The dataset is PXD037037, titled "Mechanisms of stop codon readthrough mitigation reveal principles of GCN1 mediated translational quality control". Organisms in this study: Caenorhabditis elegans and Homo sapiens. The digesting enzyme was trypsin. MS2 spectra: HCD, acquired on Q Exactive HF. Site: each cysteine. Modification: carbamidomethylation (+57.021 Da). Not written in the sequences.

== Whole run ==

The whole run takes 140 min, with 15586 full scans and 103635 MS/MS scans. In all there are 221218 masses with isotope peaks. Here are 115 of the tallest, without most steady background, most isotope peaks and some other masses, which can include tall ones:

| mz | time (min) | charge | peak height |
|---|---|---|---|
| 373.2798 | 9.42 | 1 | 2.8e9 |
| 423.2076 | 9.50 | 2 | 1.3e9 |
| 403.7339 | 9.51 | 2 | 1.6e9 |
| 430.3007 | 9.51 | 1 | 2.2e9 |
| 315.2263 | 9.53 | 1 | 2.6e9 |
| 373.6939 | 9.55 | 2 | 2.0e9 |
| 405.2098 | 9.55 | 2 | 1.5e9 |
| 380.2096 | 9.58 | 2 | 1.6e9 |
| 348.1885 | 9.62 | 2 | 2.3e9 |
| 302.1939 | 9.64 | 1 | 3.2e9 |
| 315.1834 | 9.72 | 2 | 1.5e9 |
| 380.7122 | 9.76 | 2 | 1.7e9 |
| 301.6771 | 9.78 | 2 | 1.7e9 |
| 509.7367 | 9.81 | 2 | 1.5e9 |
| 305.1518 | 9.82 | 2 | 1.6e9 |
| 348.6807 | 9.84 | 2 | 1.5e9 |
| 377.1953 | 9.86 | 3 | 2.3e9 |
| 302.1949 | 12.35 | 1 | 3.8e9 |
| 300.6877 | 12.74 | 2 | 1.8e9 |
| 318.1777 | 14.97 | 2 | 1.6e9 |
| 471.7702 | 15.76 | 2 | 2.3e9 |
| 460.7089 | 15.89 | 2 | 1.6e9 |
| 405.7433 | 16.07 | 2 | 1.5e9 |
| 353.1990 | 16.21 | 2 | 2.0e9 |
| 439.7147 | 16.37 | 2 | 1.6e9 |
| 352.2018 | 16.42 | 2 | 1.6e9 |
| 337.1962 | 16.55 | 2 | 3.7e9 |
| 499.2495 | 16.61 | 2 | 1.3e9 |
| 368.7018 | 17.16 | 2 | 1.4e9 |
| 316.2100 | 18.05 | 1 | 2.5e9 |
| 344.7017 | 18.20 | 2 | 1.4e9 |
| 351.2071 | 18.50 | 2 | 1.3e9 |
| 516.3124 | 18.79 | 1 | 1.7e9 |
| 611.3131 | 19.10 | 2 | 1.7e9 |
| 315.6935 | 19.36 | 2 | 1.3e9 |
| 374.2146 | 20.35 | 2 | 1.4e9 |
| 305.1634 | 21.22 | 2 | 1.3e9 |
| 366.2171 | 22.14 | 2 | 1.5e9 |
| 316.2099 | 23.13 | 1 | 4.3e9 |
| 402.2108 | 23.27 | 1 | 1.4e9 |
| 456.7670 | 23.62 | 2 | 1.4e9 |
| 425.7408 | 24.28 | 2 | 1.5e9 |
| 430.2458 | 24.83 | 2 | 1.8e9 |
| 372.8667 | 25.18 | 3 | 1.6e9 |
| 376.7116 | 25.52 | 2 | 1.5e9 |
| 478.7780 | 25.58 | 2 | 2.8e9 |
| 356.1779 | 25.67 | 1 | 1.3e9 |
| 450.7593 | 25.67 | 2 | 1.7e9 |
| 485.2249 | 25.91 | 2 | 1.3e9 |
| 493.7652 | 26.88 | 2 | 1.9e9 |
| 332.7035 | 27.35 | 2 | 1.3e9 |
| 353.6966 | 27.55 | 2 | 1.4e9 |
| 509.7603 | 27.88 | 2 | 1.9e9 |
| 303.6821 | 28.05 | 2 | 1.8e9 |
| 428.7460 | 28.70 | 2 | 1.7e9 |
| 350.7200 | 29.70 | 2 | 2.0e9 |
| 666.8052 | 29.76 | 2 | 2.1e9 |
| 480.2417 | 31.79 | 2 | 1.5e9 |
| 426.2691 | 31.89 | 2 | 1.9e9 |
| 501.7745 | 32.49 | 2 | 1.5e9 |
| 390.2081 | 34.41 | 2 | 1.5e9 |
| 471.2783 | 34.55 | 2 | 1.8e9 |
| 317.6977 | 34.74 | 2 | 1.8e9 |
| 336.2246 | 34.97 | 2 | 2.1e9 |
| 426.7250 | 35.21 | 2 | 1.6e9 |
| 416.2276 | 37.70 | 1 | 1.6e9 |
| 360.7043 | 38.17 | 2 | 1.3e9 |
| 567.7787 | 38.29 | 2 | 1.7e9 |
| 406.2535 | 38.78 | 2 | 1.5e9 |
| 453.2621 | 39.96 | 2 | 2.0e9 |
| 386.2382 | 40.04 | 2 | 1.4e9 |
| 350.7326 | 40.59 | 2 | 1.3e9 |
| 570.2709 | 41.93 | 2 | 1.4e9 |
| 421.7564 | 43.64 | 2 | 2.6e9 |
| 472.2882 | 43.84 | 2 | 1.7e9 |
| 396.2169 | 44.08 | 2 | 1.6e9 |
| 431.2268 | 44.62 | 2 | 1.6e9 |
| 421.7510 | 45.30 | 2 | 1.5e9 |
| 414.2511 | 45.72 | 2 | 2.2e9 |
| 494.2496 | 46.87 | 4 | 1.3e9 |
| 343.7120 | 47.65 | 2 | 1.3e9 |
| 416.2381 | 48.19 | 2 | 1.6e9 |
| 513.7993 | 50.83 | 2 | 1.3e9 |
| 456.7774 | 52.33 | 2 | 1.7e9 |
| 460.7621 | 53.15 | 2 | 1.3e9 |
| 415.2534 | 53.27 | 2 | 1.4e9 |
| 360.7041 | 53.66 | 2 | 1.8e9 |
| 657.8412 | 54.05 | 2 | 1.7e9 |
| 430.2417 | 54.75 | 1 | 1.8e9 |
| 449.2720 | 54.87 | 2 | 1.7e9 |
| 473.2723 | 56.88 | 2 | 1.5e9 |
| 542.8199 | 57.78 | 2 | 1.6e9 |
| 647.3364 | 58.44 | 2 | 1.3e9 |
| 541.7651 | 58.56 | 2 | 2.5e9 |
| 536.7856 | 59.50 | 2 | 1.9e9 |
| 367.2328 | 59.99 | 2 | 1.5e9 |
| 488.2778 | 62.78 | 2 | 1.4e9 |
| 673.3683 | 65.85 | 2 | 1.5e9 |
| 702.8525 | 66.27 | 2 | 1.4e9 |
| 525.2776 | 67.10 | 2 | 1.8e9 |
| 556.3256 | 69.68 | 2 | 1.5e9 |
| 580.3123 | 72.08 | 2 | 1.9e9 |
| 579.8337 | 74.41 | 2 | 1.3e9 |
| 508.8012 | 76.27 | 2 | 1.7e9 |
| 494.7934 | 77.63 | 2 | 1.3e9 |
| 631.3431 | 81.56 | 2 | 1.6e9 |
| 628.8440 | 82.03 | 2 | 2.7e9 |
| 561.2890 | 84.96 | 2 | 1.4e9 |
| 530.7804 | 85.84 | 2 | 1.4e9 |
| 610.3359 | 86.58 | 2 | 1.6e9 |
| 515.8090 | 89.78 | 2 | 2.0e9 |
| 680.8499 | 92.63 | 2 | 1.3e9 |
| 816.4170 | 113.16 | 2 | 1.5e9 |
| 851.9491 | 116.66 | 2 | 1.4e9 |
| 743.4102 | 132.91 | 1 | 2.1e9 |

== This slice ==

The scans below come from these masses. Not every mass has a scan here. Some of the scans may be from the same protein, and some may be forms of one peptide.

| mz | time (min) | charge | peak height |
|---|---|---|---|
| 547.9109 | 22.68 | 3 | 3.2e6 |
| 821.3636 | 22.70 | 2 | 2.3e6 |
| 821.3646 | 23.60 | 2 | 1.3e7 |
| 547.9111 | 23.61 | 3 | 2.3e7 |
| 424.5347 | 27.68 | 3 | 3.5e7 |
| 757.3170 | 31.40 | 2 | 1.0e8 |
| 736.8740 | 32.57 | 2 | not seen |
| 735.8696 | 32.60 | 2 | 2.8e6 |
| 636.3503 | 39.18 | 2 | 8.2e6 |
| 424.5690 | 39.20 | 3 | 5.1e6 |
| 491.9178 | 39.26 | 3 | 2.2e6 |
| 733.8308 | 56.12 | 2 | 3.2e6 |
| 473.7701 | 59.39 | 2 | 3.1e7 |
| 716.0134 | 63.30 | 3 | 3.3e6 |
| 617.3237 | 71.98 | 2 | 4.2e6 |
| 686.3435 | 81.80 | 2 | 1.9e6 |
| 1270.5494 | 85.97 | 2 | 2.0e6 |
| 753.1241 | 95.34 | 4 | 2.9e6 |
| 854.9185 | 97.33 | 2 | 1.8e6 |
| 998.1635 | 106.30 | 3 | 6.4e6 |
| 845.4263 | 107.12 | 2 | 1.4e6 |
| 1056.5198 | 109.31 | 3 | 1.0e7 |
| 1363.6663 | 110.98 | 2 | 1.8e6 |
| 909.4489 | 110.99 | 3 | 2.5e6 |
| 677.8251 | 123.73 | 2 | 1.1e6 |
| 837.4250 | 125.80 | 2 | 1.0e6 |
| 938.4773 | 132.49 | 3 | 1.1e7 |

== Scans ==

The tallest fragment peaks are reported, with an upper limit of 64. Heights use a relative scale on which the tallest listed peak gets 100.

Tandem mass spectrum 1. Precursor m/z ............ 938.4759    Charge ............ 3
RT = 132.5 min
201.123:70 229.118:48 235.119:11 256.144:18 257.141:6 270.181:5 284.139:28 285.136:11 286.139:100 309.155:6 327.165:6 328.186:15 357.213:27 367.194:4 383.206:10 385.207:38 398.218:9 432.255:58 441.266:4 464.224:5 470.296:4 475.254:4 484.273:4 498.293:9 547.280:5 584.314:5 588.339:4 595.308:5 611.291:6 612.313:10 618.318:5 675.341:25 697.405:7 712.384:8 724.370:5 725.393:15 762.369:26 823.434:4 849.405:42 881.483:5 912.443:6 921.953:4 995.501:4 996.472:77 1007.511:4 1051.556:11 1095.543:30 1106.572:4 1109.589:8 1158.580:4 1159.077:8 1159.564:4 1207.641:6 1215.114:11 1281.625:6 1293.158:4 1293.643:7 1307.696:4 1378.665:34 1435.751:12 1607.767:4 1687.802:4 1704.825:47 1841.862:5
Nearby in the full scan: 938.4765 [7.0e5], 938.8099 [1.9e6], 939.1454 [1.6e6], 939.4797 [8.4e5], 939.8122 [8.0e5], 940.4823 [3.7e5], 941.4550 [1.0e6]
Matches:
- DLGVLDVIFHPTQPWVFSSGADGTVR (prob. 0.99)
Annotation:
432.255 y4
547.280 y5
618.318 y6
675.341 y7
762.369 y8
849.405 y9
996.472 y10
1095.543 y11
1281.625 y12
1378.665 y13
1607.767 y15
1704.825 y16
1158.580 y21 2+
1215.114 y22 2+
1293.158 y24 2+
229.118 b2
286.139 b3
385.207 b4
498.293 b5
712.384 b7
1109.589 b10
1307.696 b12
1435.751 b13
1687.802 y16-NH3
912.443 y17-H2O 2+
367.194 b4-H2O
595.308 b6-H2O
201.123 a2
357.213 a4
470.296 a5
235.119 internal HP
256.144 internal PW-CO
257.141 internal FH-CO
270.181 internal LGV
284.139 internal PW
285.136 internal FH
309.155 internal PTQ-H2O
327.165 internal PTQ
328.186 internal VLD
383.206 internal PWV
398.218 internal IFH
441.266 internal LDVI
464.224 internal HPTQ
475.254 internal DVIF
1159.077 y21 2+ iso1

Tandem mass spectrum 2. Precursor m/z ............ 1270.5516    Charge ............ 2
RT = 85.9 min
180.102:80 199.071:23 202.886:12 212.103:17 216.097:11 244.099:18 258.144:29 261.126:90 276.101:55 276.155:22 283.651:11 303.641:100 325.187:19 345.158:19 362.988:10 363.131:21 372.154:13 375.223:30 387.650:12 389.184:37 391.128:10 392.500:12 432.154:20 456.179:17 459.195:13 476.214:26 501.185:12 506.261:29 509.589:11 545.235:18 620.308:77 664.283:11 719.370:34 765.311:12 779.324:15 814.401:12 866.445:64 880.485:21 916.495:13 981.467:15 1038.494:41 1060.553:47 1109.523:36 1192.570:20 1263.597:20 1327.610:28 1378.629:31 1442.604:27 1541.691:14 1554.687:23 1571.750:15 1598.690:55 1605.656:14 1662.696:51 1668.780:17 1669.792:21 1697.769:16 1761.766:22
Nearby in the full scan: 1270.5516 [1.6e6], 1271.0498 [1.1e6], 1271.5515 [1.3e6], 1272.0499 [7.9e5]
Matches:
- IM[Oxidation]QSSSEVGYDAM[Oxidation]AGDFVNMVEK (prob. 0.99)
Annotation:
276.155 y2
375.223 y3
506.261 y4
620.308 y5
719.370 y6
866.445 y7
981.467 y8
1038.494 y9
1109.523 y10
1327.610 y12
1442.604 y13
1662.696 y15
1761.766 y16
261.126 b2
389.184 b3
476.214 b4
779.324 b7
258.144 y2-H2O
1192.570 y11-CH4SO
1263.597 y12-CH4SO
1378.629 y13-CH4SO
1541.691 y14-CH4SO
1697.769 y16-CH4SO
325.187 b3-CH4SO
372.154 b3-NH3
459.195 b4-NH3
545.235 b5-H2O
216.097 internal QS
276.101 internal M[Oxidation]Q
345.158 internal VNM
363.131 internal M[Oxidation]QS
391.128 internal M[Oxidation]AGD

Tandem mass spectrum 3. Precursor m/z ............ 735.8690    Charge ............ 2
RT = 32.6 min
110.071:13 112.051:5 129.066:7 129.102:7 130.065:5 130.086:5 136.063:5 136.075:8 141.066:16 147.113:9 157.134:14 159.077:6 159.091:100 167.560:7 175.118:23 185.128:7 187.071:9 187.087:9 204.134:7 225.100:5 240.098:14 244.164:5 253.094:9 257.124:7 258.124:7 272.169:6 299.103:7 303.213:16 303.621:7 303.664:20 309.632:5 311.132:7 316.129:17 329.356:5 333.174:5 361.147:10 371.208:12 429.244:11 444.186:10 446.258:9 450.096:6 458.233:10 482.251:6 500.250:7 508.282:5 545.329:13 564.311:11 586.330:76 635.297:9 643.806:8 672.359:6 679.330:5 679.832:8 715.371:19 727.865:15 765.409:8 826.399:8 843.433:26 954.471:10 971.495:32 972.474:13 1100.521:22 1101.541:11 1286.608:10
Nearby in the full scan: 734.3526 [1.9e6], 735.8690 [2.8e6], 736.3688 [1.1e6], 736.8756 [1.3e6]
Matches:
- LAWEQQEPGERK (prob. 0.99)
Annotation:
147.113 y1
303.213 y2
586.330 y5
715.371 y6
843.433 y7
971.495 y8
1100.521 y9
1286.608 y10
643.806 y10 2+
679.330 y11 2+
185.128 b2
371.208 b3
500.250 b4
129.102 y1-H2O
130.086 y1-NH3
826.399 y7-NH3
954.471 y8-NH3
635.297 y10-NH3 2+
157.134 a2
159.077 internal GE-CO
187.071 internal GE
257.124 internal QQ
258.124 internal AW
316.129 internal WE
444.186 internal WEQ
159.091 imm. W
679.832 y11 2+ iso1

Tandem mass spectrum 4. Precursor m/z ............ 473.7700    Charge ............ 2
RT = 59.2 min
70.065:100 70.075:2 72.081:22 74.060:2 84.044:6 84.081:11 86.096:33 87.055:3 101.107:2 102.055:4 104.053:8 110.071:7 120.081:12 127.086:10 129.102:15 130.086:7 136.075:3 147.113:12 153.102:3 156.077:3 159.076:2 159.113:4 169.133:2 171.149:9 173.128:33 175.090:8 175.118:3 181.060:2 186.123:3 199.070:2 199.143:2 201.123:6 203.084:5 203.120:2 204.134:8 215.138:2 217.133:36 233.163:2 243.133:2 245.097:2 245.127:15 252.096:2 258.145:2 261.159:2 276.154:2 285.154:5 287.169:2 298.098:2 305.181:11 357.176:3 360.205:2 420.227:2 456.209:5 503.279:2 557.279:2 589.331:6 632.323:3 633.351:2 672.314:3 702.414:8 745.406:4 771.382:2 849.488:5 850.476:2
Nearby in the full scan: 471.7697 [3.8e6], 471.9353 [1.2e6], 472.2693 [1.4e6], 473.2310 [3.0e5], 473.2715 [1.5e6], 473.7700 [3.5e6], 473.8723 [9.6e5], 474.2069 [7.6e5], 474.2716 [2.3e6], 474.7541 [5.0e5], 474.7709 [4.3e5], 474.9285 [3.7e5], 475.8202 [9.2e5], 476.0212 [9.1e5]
Matches:
- PFLNGLTGK (prob. 0.85)
- another sequence or form (prob. 0.15)
Annotation:
147.113 y1
204.134 y2
305.181 y3
589.331 y6
702.414 y7
849.488 y8
245.127 b2
129.102 y1-H2O
130.086 y1-NH3
186.123 y2-H2O
287.169 y3-H2O
201.123 y4-NH3 2+
217.133 a2
159.076 internal TG
215.138 internal LT
233.163 internal FL-CO
261.159 internal FL
285.154 internal LNG
70.065 imm. P
74.060 imm. T
84.081 imm. K-NH3
86.096 imm. L/I
87.055 imm. N
101.107 imm. K
120.081 imm. F

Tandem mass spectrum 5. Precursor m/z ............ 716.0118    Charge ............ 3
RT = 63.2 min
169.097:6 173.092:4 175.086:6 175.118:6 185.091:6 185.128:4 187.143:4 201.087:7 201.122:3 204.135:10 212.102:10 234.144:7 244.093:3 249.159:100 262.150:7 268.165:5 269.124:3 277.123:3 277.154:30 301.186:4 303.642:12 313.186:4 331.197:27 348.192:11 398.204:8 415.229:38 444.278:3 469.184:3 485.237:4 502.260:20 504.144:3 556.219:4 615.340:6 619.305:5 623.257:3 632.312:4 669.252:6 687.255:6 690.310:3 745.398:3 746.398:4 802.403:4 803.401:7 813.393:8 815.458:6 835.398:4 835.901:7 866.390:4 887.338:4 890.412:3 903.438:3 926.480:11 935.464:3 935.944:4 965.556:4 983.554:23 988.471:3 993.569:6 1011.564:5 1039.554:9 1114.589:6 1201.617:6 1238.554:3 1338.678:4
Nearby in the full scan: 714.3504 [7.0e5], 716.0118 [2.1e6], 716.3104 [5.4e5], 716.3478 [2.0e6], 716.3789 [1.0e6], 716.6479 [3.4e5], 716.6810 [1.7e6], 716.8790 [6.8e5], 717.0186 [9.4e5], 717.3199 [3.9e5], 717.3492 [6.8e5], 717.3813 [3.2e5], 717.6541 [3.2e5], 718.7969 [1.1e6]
Matches:
- YIAEPSM[Oxidation]HSMPAVTLSPNGK (prob. 0.99)
Annotation:
204.135 y2
415.229 y4
502.260 y5
615.340 y6
815.458 y8
983.554 y10
1114.589 y11
1201.617 y12
1338.678 y13
835.398 y16 2+
935.464 y18 2+
277.154 b2
348.192 b3
866.390 b16 2+
398.204 y4-NH3
485.237 y5-NH3
965.556 y10-H2O
803.401 y16-CH4SO 2+
903.438 y18-CH4SO 2+
249.159 a2
169.097 internal PA
173.092 internal AE-CO
185.091 internal PS
185.128 internal IA
201.087 internal AE
201.122 internal VT
212.102 internal PN
268.165 internal PAV
269.124 internal PNG
469.184 internal PSM[Oxidation]H
556.219 internal PSM[Oxidation]HS
687.255 internal PSM[Oxidation]HSM
835.901 y16 2+ iso1

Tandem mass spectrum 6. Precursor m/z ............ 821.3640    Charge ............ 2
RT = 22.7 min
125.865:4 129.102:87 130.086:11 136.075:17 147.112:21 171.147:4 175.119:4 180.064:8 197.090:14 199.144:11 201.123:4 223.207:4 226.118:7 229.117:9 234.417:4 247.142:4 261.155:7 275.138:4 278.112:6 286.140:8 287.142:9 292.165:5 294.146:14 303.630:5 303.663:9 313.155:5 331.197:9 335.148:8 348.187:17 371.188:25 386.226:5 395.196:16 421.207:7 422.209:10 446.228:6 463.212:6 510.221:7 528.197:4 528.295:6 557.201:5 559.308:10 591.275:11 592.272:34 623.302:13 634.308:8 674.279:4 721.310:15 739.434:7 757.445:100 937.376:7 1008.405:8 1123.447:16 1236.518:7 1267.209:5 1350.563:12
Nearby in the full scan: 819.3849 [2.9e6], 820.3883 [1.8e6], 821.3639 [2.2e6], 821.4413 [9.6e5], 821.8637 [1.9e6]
Matches:
- KYNLDASEEEDSNK (prob. 0.99)
Annotation:
147.112 y1
261.155 y2
348.187 y3
463.212 y4
937.376 y8
1008.405 y9
1123.447 y10
1236.518 y11
1350.563 y12
292.165 b2
129.102 y1-H2O
130.086 y1-NH3
275.138 b2-NH3
136.075 imm. Y

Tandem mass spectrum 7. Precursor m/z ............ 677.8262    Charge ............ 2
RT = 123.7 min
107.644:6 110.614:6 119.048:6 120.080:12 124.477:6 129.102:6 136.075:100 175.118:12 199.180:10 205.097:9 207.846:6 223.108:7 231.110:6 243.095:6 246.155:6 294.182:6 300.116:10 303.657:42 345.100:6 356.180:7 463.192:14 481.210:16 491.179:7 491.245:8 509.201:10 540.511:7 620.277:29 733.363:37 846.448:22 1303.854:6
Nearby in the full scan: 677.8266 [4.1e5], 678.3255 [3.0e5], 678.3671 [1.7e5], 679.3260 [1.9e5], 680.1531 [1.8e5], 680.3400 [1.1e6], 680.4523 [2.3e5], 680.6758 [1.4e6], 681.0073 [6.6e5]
Matches:
- [Gln->pyro-Glu]-QFSYLIENMAR (prob. 0.99)
Annotation:
175.118 y1
246.155 y2
620.277 y5
733.363 y6
846.448 y7
509.201 b4
231.110 a2
481.210 a4
120.080 imm. F
136.075 imm. Y

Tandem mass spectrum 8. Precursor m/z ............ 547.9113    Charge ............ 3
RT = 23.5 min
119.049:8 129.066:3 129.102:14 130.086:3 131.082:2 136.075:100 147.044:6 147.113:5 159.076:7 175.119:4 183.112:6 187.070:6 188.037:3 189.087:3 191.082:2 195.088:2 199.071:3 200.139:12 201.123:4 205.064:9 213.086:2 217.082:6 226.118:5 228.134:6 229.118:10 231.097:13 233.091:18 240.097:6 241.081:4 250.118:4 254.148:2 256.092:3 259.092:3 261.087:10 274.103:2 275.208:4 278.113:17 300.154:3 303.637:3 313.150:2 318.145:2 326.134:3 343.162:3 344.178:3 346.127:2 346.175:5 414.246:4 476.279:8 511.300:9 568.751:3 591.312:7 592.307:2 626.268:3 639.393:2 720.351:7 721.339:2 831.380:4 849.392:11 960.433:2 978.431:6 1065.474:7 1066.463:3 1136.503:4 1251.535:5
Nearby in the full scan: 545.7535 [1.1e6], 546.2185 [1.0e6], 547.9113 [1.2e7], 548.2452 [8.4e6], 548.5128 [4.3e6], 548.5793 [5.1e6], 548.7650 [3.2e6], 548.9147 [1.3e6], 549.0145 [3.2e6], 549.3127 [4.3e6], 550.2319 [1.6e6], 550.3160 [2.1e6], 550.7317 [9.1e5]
Matches:
- YNLDASEEEDSNKK (prob. 0.99)
Annotation:
147.113 y1
275.208 y2
476.279 y4
591.312 y5
720.351 y6
849.392 y7
978.431 y8
1065.474 y9
1136.503 y10
568.751 y10 2+
1251.535 y11
626.268 y11 2+
278.113 b2
129.102 y1-H2O
130.086 y1-NH3
831.380 y7-H2O
960.433 y8-H2O
261.087 b2-NH3
250.118 a2
131.082 internal AS-CO
159.076 internal AS
187.070 internal DA
189.087 internal SE-CO
199.071 internal SE-H2O
200.139 internal NL-CO
201.123 internal LD-CO
217.082 internal SE
228.134 internal NL
229.118 internal LD
231.097 internal EE-CO
241.081 internal EE-H2O
256.092 internal DAS-H2O
259.092 internal EE
274.103 internal DAS
300.154 internal LDA
343.162 internal NLD
136.075 imm. Y

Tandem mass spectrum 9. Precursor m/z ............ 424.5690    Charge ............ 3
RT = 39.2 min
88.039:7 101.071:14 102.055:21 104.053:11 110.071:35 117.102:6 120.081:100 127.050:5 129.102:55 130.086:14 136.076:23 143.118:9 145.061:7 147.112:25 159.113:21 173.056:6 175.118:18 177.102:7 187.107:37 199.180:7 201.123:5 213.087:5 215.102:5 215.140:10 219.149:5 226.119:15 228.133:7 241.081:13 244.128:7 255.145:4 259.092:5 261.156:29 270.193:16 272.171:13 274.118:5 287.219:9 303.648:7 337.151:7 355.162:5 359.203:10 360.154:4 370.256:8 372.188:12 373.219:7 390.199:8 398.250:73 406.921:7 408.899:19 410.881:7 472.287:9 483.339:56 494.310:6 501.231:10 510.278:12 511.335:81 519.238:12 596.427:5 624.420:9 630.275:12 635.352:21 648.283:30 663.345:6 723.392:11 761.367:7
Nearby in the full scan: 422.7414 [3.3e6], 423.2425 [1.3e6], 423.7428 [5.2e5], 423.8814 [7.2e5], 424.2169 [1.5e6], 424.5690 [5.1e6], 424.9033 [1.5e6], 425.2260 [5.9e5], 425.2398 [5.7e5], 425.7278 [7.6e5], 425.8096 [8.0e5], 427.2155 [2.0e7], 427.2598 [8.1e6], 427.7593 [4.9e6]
Matches:
- RLQLLEEENK (prob. 0.99)
Annotation:
147.112 y1
261.156 y2
390.199 y3
519.238 y4
648.283 y5
761.367 y6
270.193 b2
398.250 b3
511.335 b4
624.420 b5
129.102 y1-H2O
130.086 y1-NH3
244.128 y2-NH3
372.188 y3-H2O
501.231 y4-H2O
630.275 y5-H2O
494.310 b4-NH3
370.256 a3
483.339 a4
596.427 a5
101.071 imm. Q
102.055 imm. E

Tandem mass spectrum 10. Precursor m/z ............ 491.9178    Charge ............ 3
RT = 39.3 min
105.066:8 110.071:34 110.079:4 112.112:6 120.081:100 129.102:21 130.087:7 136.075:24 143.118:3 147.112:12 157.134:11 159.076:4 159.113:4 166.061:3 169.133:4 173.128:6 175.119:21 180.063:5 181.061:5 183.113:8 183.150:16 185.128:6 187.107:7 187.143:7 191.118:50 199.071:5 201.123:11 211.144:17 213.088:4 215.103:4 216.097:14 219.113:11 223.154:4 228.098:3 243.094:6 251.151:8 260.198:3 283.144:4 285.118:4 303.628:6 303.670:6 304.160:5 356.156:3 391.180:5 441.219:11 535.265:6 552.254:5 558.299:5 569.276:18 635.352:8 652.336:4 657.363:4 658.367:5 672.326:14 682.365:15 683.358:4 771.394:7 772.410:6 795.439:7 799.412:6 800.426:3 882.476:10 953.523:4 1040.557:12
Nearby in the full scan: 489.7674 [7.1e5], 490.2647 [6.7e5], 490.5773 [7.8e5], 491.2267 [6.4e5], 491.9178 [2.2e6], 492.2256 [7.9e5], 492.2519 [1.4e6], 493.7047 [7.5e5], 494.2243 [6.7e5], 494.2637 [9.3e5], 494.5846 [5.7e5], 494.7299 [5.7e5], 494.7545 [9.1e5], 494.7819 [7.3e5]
Matches:
- AFSQSASLIQHER (prob. 0.99)
Annotation:
175.119 y1
304.160 y2
441.219 y3
569.276 y4
682.365 y5
795.439 y6
882.476 y7
953.523 y8
1040.557 y9
219.113 b2
552.254 y4-NH3
191.118 a2
159.076 internal SA
173.128 internal SL-CO
183.113 internal SL-H2O
201.123 internal SL
216.097 internal SQ
110.071 imm. H
120.081 imm. F

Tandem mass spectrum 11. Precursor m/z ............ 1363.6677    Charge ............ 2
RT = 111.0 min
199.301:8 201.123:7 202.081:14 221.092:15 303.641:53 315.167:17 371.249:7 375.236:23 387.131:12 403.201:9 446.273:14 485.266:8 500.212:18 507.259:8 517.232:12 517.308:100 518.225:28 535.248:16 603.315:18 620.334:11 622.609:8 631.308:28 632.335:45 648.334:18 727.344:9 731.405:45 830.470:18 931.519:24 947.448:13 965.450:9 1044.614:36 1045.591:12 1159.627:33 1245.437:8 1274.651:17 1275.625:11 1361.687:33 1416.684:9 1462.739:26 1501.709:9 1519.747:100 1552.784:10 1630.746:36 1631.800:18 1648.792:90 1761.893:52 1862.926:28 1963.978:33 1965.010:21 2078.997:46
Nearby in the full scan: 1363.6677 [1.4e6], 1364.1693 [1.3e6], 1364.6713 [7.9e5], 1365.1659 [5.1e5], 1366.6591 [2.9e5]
Matches:
- YGISNIDTTIEGTSDDLTVVDAASLR (prob. 0.99)
Annotation:
375.236 y3
446.273 y4
517.308 y5
632.335 y6
731.405 y7
830.470 y8
931.519 y9
1044.614 y10
1159.627 y11
1274.651 y12
1361.687 y13
1462.739 y14
1519.747 y15
1648.792 y16
1761.893 y17
1862.926 y18
1963.978 y19
2078.997 y20
221.092 b2
535.248 b5
648.334 b6
965.450 b9
1631.800 y16-NH3
403.201 b4-H2O
517.232 b5-H2O
518.225 b5-NH3
631.308 b6-NH3
947.448 b9-H2O
507.259 a5
620.334 a6
201.123 internal IS
202.081 internal SN
315.167 internal ISN

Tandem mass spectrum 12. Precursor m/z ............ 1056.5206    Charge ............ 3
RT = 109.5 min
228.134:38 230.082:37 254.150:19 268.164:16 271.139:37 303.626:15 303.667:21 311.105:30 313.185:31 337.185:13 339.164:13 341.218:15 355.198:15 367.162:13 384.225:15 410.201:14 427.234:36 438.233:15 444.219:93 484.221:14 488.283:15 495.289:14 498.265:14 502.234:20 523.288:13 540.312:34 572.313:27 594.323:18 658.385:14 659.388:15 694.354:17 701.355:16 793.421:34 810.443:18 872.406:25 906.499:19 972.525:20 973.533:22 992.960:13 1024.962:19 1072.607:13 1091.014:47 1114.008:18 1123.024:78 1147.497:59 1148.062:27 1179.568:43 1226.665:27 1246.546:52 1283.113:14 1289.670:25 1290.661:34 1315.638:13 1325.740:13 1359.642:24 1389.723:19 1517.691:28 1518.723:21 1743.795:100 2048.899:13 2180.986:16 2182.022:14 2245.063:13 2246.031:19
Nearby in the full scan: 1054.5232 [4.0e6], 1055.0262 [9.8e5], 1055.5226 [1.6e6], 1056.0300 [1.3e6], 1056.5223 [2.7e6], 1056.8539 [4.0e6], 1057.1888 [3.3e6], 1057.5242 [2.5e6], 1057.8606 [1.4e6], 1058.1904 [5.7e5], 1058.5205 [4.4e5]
Matches:
- REGTGTEMPMIGDRVFVHYTGWLLDGTK as its M+1 isotope (prob. 0.45)
- another sequence or form (prob. 0.55)
Annotation:
1290.661 y11
1389.723 y12
1283.113 y22 2+
444.219 b4
972.525 y9-H2O
484.221 b5-NH3
973.533 y9-H2O iso1

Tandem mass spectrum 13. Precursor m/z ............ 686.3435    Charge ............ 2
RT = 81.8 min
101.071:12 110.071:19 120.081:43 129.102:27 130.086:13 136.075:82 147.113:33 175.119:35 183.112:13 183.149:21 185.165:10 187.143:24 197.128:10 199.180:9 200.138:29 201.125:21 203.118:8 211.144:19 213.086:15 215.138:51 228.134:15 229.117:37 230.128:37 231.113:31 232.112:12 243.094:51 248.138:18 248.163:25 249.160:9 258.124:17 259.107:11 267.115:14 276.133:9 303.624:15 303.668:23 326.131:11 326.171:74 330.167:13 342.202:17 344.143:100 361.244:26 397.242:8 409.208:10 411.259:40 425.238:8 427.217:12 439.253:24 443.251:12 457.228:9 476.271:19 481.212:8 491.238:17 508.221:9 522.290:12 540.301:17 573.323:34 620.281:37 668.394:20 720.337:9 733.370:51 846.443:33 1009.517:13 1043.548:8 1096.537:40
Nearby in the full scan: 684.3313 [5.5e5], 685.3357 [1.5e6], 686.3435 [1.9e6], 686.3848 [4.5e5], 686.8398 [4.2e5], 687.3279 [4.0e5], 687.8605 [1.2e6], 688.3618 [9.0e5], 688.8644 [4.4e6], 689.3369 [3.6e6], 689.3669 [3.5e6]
Against scan 7, this peptide measures about 17.03 Da heavier. Shared peaks include that scan's y1, y5, y6 and y7.
Matches:
- QFSYLIENMAR (prob. 0.90)
Annotation:
175.119 y1
491.238 y4
620.281 y5
733.370 y6
846.443 y7
1009.517 y8
1096.537 y9
276.133 b2
258.124 b2-H2O
259.107 b2-NH3
508.221 b4-H2O
101.071 a1
248.138 a2
120.081 imm. F
136.075 imm. Y

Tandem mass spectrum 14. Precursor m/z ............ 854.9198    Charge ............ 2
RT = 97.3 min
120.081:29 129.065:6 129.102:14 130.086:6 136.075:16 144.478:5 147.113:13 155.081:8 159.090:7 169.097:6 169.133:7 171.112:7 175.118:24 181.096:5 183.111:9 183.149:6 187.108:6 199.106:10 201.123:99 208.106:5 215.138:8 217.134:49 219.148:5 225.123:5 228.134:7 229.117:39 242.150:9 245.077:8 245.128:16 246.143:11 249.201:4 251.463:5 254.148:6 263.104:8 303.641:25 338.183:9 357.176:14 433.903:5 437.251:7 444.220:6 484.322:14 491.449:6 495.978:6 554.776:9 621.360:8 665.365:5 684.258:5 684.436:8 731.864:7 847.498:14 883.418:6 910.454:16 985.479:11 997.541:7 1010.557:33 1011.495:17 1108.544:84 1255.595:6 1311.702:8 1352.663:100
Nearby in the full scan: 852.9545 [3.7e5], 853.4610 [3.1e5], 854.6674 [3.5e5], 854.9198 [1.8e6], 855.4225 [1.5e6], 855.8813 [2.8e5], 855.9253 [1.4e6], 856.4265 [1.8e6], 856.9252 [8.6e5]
Matches:
- DLQPFPTCQ[Deamidated]ALVYR (prob. 0.98)
Annotation:
175.118 y1
338.183 y2
437.251 y3
621.360 y5
910.454 y7
1011.495 y8
1108.544 y9
554.776 y9 2+
1255.595 y10
1352.663 y11
229.117 b2
357.176 b3
731.864 y12-H2O 2+
201.123 a2
171.112 internal PT-CO
181.096 internal PT-H2O
199.106 internal PT
217.134 internal PF-CO
242.150 internal LQ
245.128 internal PF
120.081 imm. F
136.075 imm. Y

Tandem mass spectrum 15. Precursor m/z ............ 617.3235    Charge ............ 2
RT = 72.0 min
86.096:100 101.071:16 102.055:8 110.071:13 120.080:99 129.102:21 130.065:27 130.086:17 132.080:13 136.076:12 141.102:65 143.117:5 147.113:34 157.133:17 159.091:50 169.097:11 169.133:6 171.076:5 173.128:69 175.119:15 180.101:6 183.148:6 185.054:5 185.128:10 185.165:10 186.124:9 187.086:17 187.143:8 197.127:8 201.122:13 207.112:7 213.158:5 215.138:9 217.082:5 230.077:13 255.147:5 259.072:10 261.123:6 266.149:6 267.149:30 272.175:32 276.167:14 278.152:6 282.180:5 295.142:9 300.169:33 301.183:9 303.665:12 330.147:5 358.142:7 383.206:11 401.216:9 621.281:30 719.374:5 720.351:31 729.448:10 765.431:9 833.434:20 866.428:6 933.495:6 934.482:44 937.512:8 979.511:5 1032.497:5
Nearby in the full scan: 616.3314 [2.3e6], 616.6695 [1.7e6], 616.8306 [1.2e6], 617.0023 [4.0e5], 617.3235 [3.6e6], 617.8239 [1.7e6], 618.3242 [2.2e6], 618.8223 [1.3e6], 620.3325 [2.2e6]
Matches:
- KGNTISQCLGR (prob. 0.70)
- another sequence or form (prob. 0.30)
Annotation:
175.119 y1
720.351 y6
833.434 y7
934.482 y8
186.124 b2
300.169 b3
401.216 b4
169.097 b2-NH3
383.206 b4-H2O
272.175 a3
86.096 imm. L/I
101.071 imm. Q

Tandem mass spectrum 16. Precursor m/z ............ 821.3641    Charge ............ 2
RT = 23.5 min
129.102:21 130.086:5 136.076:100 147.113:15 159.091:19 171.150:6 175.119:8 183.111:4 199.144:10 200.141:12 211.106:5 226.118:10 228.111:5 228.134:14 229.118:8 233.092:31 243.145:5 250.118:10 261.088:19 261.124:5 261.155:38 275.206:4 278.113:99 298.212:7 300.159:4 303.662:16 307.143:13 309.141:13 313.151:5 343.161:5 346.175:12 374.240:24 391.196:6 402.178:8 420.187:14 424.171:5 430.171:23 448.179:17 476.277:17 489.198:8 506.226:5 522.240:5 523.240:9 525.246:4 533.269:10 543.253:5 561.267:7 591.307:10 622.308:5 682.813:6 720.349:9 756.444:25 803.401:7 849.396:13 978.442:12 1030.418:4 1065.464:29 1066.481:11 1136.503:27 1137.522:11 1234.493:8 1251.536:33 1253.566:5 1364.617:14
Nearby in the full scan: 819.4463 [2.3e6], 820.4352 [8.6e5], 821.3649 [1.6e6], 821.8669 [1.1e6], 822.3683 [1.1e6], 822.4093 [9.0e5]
The same neutral mass as scan 8, at another charge and at about the same time. Recurring here: scan 8's y4, y5, y6, y7, y8, y9, y10 and y11.
Matches:
- YNLDASEEEDSNKK (prob. 0.99)
Annotation:
147.113 y1
275.206 y2
476.277 y4
591.307 y5
720.349 y6
849.396 y7
978.442 y8
1065.464 y9
1136.503 y10
1251.536 y11
1364.617 y12
682.813 y12 2+
278.113 b2
391.196 b3
506.226 b4
129.102 y1-H2O
130.086 y1-NH3
1234.493 y11-NH3
261.088 b2-NH3
489.198 b4-NH3
250.118 a2
200.141 internal NL-CO
228.134 internal NL
229.118 internal LD
243.145 internal NK
343.161 internal NLD
136.076 imm. Y

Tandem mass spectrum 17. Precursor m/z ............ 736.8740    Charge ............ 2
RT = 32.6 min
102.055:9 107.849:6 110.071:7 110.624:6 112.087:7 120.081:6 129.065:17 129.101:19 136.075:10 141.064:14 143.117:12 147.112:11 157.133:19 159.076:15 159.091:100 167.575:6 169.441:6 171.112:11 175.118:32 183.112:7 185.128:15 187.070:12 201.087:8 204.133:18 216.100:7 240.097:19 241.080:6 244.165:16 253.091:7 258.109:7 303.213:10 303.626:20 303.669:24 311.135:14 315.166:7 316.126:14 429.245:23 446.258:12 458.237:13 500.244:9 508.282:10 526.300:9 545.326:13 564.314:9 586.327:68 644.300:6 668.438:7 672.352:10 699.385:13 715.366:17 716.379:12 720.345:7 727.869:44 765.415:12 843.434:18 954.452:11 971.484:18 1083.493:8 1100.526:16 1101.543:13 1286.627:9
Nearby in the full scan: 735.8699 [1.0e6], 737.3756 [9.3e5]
Matches:
- LAWEQQEPGERK as its M+2 isotope (prob. 0.99)
Annotation:
147.112 y1
303.213 y2
586.327 y5
715.366 y6
843.434 y7
971.484 y8
1100.526 y9
1286.627 y10
185.128 b2
500.244 b4
129.101 y1-H2O
954.452 y8-NH3
1083.493 y9-NH3
157.133 a2
102.055 imm. E
112.087 imm. R-NH3
159.091 imm. W

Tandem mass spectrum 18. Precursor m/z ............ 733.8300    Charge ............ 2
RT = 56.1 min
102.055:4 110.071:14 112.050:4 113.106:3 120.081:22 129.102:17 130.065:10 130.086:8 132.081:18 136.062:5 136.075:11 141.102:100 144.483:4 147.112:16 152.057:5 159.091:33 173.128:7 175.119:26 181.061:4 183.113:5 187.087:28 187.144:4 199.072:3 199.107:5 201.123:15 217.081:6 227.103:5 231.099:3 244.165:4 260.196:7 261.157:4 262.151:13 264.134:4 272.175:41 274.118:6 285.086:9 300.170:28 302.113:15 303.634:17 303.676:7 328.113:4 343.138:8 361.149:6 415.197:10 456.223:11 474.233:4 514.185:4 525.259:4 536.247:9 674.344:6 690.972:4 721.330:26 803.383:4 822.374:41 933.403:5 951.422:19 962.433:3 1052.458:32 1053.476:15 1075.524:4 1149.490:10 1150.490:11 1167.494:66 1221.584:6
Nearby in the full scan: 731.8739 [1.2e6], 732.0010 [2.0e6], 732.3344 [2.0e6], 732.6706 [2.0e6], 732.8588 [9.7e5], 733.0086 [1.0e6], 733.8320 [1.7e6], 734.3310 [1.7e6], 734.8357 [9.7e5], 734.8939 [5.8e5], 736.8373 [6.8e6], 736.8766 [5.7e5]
Matches:
- LWDTETGQ[Deamidated]CISR (prob. 0.65)
- another sequence or form (prob. 0.35)
Annotation:
175.119 y1
262.151 y2
721.330 y6
822.374 y7
951.422 y8
1052.458 y9
1167.494 y10
300.170 b2
415.197 b3
933.403 y8-H2O
1149.490 y10-H2O
272.175 a2
173.128 internal IS-CO
183.113 internal IS-H2O
199.072 internal DT-H2O
201.123 internal IS
217.081 internal DT
231.099 internal TE
274.118 internal WD-CO
302.113 internal WD
102.055 imm. E
159.091 imm. W
1150.490 y10-H2O iso1

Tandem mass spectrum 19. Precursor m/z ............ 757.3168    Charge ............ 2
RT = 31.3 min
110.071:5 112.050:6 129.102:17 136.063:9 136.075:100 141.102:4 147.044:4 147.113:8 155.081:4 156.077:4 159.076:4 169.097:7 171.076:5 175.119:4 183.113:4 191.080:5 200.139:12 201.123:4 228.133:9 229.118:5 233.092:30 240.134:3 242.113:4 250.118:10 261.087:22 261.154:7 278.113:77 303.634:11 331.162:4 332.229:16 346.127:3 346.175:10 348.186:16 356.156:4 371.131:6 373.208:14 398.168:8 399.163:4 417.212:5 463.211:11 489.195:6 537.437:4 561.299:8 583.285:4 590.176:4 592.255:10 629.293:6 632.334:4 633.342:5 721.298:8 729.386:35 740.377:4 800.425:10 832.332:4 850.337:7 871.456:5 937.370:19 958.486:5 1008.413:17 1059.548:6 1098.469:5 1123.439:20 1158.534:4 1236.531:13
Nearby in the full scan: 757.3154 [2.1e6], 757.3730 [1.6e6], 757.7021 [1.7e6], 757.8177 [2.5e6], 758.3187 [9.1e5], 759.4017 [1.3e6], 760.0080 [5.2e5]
Against scan 8, the neutral mass is about 128.09 Da lighter. Recurring here: scan 8's b2 and y1. Shifted by that mass: that scan's y4 to 348.186 (y3 here), y5 to 463.211 (y4 here), y6 to 592.255 (y5 here), y7 to 721.298 (y6 here), y8 to 850.337 (y7 here).
Matches:
- YNLDASEEEDSNK (prob. 0.99)
Annotation:
147.113 y1
261.154 y2
348.186 y3
463.211 y4
592.255 y5
721.298 y6
850.337 y7
937.370 y8
1008.413 y9
1123.439 y10
1236.531 y11
278.113 b2
129.102 y1-H2O
331.162 y3-NH3
832.332 y7-H2O
261.087 b2-NH3
489.195 b4-NH3
250.118 a2
159.076 internal AS
200.139 internal NL-CO
201.123 internal LD-CO
228.133 internal NL
229.118 internal LD
136.075 imm. Y

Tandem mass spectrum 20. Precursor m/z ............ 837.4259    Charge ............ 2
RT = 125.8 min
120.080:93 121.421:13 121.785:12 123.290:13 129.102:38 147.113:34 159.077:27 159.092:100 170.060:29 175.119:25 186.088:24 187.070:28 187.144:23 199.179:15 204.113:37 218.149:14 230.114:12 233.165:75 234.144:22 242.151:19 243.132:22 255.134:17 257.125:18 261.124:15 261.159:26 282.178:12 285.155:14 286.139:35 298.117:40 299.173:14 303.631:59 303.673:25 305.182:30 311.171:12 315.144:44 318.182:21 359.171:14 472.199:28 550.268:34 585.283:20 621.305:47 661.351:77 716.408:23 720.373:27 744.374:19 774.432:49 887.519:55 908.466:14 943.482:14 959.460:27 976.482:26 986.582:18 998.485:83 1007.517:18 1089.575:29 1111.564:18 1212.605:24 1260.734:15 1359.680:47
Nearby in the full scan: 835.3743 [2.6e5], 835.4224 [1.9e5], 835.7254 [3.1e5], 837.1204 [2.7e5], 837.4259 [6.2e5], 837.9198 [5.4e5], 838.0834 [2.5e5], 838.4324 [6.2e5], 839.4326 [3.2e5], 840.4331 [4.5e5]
Matches:
- DALDGLLQQVANMSAK (prob. 0.99)
Annotation:
147.113 y1
218.149 y2
305.182 y3
550.268 y5
621.305 y6
720.373 y7
976.482 y9
1089.575 y10
187.070 b2
472.199 b5
585.283 b6
129.102 y1-H2O
959.460 y9-NH3
159.077 a2
285.155 internal VAN
286.139 internal LDG
299.173 internal QVA

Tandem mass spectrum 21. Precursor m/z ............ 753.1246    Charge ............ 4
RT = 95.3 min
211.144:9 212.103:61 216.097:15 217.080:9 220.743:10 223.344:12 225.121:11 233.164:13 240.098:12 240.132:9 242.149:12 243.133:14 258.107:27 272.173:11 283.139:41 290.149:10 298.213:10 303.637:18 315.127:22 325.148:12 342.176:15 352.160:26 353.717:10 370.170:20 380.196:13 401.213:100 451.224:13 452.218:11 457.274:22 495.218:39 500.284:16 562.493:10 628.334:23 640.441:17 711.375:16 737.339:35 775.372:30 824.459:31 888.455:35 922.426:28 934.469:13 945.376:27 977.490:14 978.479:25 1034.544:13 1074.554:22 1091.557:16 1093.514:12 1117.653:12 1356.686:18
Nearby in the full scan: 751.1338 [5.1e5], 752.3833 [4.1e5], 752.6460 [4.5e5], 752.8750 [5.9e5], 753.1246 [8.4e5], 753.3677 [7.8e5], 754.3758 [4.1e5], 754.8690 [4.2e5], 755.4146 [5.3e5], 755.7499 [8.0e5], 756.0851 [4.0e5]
Matches:
- VAPPNADLEQGFQEGVPNASVIM[Oxidation]QVPER as its M+1 isotope (prob. 0.85)
- another sequence or form (prob. 0.15)
Annotation:
401.213 y3
500.284 y4
628.334 y5
775.372 y6
888.455 y7
1074.554 y9
1356.686 y12
711.375 y6-CH4SO
824.459 y7-CH4SO
978.479 y18-H2O 2+
283.139 internal PNA
315.127 internal EQG
370.170 internal PNAS
495.218 internal PPNAD

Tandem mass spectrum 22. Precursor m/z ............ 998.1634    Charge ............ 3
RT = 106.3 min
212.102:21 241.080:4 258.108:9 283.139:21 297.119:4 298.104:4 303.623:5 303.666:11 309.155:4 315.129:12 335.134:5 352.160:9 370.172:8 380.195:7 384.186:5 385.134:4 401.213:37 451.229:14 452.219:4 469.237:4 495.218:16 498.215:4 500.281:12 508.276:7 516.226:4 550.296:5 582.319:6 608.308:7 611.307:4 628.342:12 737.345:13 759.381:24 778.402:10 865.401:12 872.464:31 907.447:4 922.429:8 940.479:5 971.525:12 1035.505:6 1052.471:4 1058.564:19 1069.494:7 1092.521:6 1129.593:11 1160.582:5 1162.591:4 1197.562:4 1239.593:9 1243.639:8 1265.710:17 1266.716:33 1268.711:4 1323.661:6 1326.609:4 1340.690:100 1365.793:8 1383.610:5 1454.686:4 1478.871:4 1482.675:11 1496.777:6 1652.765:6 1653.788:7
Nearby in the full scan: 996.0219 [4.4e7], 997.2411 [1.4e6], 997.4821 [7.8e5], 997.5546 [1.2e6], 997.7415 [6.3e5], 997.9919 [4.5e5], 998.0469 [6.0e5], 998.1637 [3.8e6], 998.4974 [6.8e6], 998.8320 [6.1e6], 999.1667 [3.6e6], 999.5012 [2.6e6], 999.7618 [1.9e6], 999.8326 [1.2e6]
Matches:
- VAPPNADLEQGFQEGVPNASVIMQVPER (prob. 0.99)
Annotation:
401.213 y3
500.281 y4
628.342 y5
759.381 y6
380.195 y6 2+
872.464 y7
971.525 y8
1058.564 y9
1129.593 y10
1243.639 y11
1340.690 y12
1496.777 y14
550.296 b6
778.402 b8
907.447 b9
1035.505 b10
1092.521 b11
1239.593 b12
1652.765 b16
384.186 y3-NH3
611.307 y5-NH3
1323.661 y12-NH3
212.102 internal PN
258.108 internal EQ
283.139 internal PNA
297.119 internal EQG-H2O
309.155 internal PPN
315.129 internal EQG
370.172 internal PNAS
469.237 internal PNASV
495.218 internal PPNAD
582.319 internal PNASVI

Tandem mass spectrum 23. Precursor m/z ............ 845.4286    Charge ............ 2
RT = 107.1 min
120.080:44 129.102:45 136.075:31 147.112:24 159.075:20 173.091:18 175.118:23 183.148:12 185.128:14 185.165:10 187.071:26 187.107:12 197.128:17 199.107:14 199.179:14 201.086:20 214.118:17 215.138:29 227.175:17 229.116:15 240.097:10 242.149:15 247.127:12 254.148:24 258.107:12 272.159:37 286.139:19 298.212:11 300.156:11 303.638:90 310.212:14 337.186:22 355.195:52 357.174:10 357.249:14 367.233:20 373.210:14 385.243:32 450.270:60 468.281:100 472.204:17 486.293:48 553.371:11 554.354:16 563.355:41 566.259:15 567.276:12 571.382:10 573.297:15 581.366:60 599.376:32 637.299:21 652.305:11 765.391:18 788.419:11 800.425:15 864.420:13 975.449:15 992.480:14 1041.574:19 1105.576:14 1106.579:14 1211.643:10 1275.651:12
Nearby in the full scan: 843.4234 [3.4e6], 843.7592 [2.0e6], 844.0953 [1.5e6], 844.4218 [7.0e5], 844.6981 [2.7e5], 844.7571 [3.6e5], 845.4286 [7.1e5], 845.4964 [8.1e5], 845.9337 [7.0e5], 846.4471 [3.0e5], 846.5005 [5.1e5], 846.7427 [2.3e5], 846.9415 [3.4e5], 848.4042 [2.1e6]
Relative to scan 20, the neutral mass is about 16.01 Da heavier. Recurring here: scan 20's b2, b5 and y1. Moved by the same mass: that scan's y6 to 637.299, y9 to 992.480, y10 to 1105.576.
Matches:
- DALDGLLQQVANM[Oxidation]SAK (prob. 0.99)
Annotation:
147.112 y1
566.259 y5
637.299 y6
864.420 y8
992.480 y9
1105.576 y10
1275.651 y12
187.071 b2
300.156 b3
472.204 b5
129.102 y1-H2O
573.297 y6-CH4SO
800.425 y8-CH4SO
975.449 y9-NH3
567.276 b6-H2O
1106.579 b11-H2O
159.075 a2
272.159 a3

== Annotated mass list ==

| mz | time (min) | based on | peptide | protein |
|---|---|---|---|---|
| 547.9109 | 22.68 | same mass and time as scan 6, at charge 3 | KYNLDASEEEDSNK | ZRANB2 |
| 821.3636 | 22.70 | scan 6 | KYNLDASEEEDSNK | ZRANB2 |
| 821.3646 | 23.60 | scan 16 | YNLDASEEEDSNKK | ZRANB2 |
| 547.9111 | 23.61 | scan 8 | YNLDASEEEDSNKK | ZRANB2 |
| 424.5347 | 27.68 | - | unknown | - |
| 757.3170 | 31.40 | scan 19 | YNLDASEEEDSNK | ZRANB2 |
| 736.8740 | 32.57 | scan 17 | LAWEQQEPGERK as its M+2 isotope | BOP1 |
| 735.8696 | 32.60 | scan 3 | LAWEQQEPGERK | BOP1 |
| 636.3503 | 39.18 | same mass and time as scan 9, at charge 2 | RLQLLEEENK | MFF |
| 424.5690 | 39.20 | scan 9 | RLQLLEEENK | MFF |
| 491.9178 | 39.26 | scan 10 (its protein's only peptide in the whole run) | AFSQSASLIQHER | ZNF354A (or a close relative) (rests on one peptide) |
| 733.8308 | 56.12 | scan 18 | LWDTETGQ[Deamidated]CISR (uncertain) | CDC40, if the peptide is right |
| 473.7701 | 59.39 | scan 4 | PFLNGLTGK | - |
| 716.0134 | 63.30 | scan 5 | YIAEPSM[Oxidation]HSMPAVTLSPNGK | CDC40 |
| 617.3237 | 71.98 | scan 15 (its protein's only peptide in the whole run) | KGNTISQCLGR (uncertain) | C47E8.4, if the peptide is right (rests on one peptide) |
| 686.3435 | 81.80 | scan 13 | QFSYLIENMAR | MRPS2 |
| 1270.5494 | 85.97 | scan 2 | IM[Oxidation]QSSSEVGYDAM[Oxidation]AGDFVNMVEK | HSPD1 |
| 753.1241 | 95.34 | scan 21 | VAPPNADLEQGFQEGVPNASVIM[Oxidation]QVPER as its M+1 isotope | MFF |
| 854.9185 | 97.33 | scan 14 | DLQPFPTCQ[Deamidated]ALVYR | BOP1 |
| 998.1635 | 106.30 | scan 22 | VAPPNADLEQGFQEGVPNASVIMQVPER | MFF |
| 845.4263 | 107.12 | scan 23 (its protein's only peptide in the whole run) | DALDGLLQQVANM[Oxidation]SAK | ELL (rests on one peptide) |
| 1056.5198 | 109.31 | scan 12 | REGTGTEMPMIGDRVFVHYTGWLLDGTK as its M+1 isotope (only a guess) | FKBP4, if the peptide is right |
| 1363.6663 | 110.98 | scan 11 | YGISNIDTTIEGTSDDLTVVDAASLR | MFF |
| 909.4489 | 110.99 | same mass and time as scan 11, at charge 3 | YGISNIDTTIEGTSDDLTVVDAASLR | MFF |
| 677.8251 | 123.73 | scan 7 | [Gln->pyro-Glu]-QFSYLIENMAR | MRPS2 |
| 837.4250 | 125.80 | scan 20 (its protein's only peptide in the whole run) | DALDGLLQQVANMSAK | ELL (rests on one peptide) |
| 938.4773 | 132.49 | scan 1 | DLGVLDVIFHPTQPWVFSSGADGTVR | BOP1 |

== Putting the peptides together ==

- Scans 1, 3, 14 and 17: 3 peptides of Ribosome biogenesis protein BOP1 (BOP1, Q14137, Homo sapiens). These scans cover residues 328-339, 397-410 and 718-743 of its 746 residues.
- Scans 6, 8, 16 and 19: 3 peptides of Zinc finger Ran-binding domain-containing protein 2 (ZRANB2, O95218, Homo sapiens). These scans cover residues 182-196 of its 330 residues.
- Scans 9, 11, 21 and 22: 3 peptides of Mitochondrial fission factor (MFF, Q9GZY8, Homo sapiens). These scans cover residues 55-82, 272-297 and 306-315 of its 342 residues.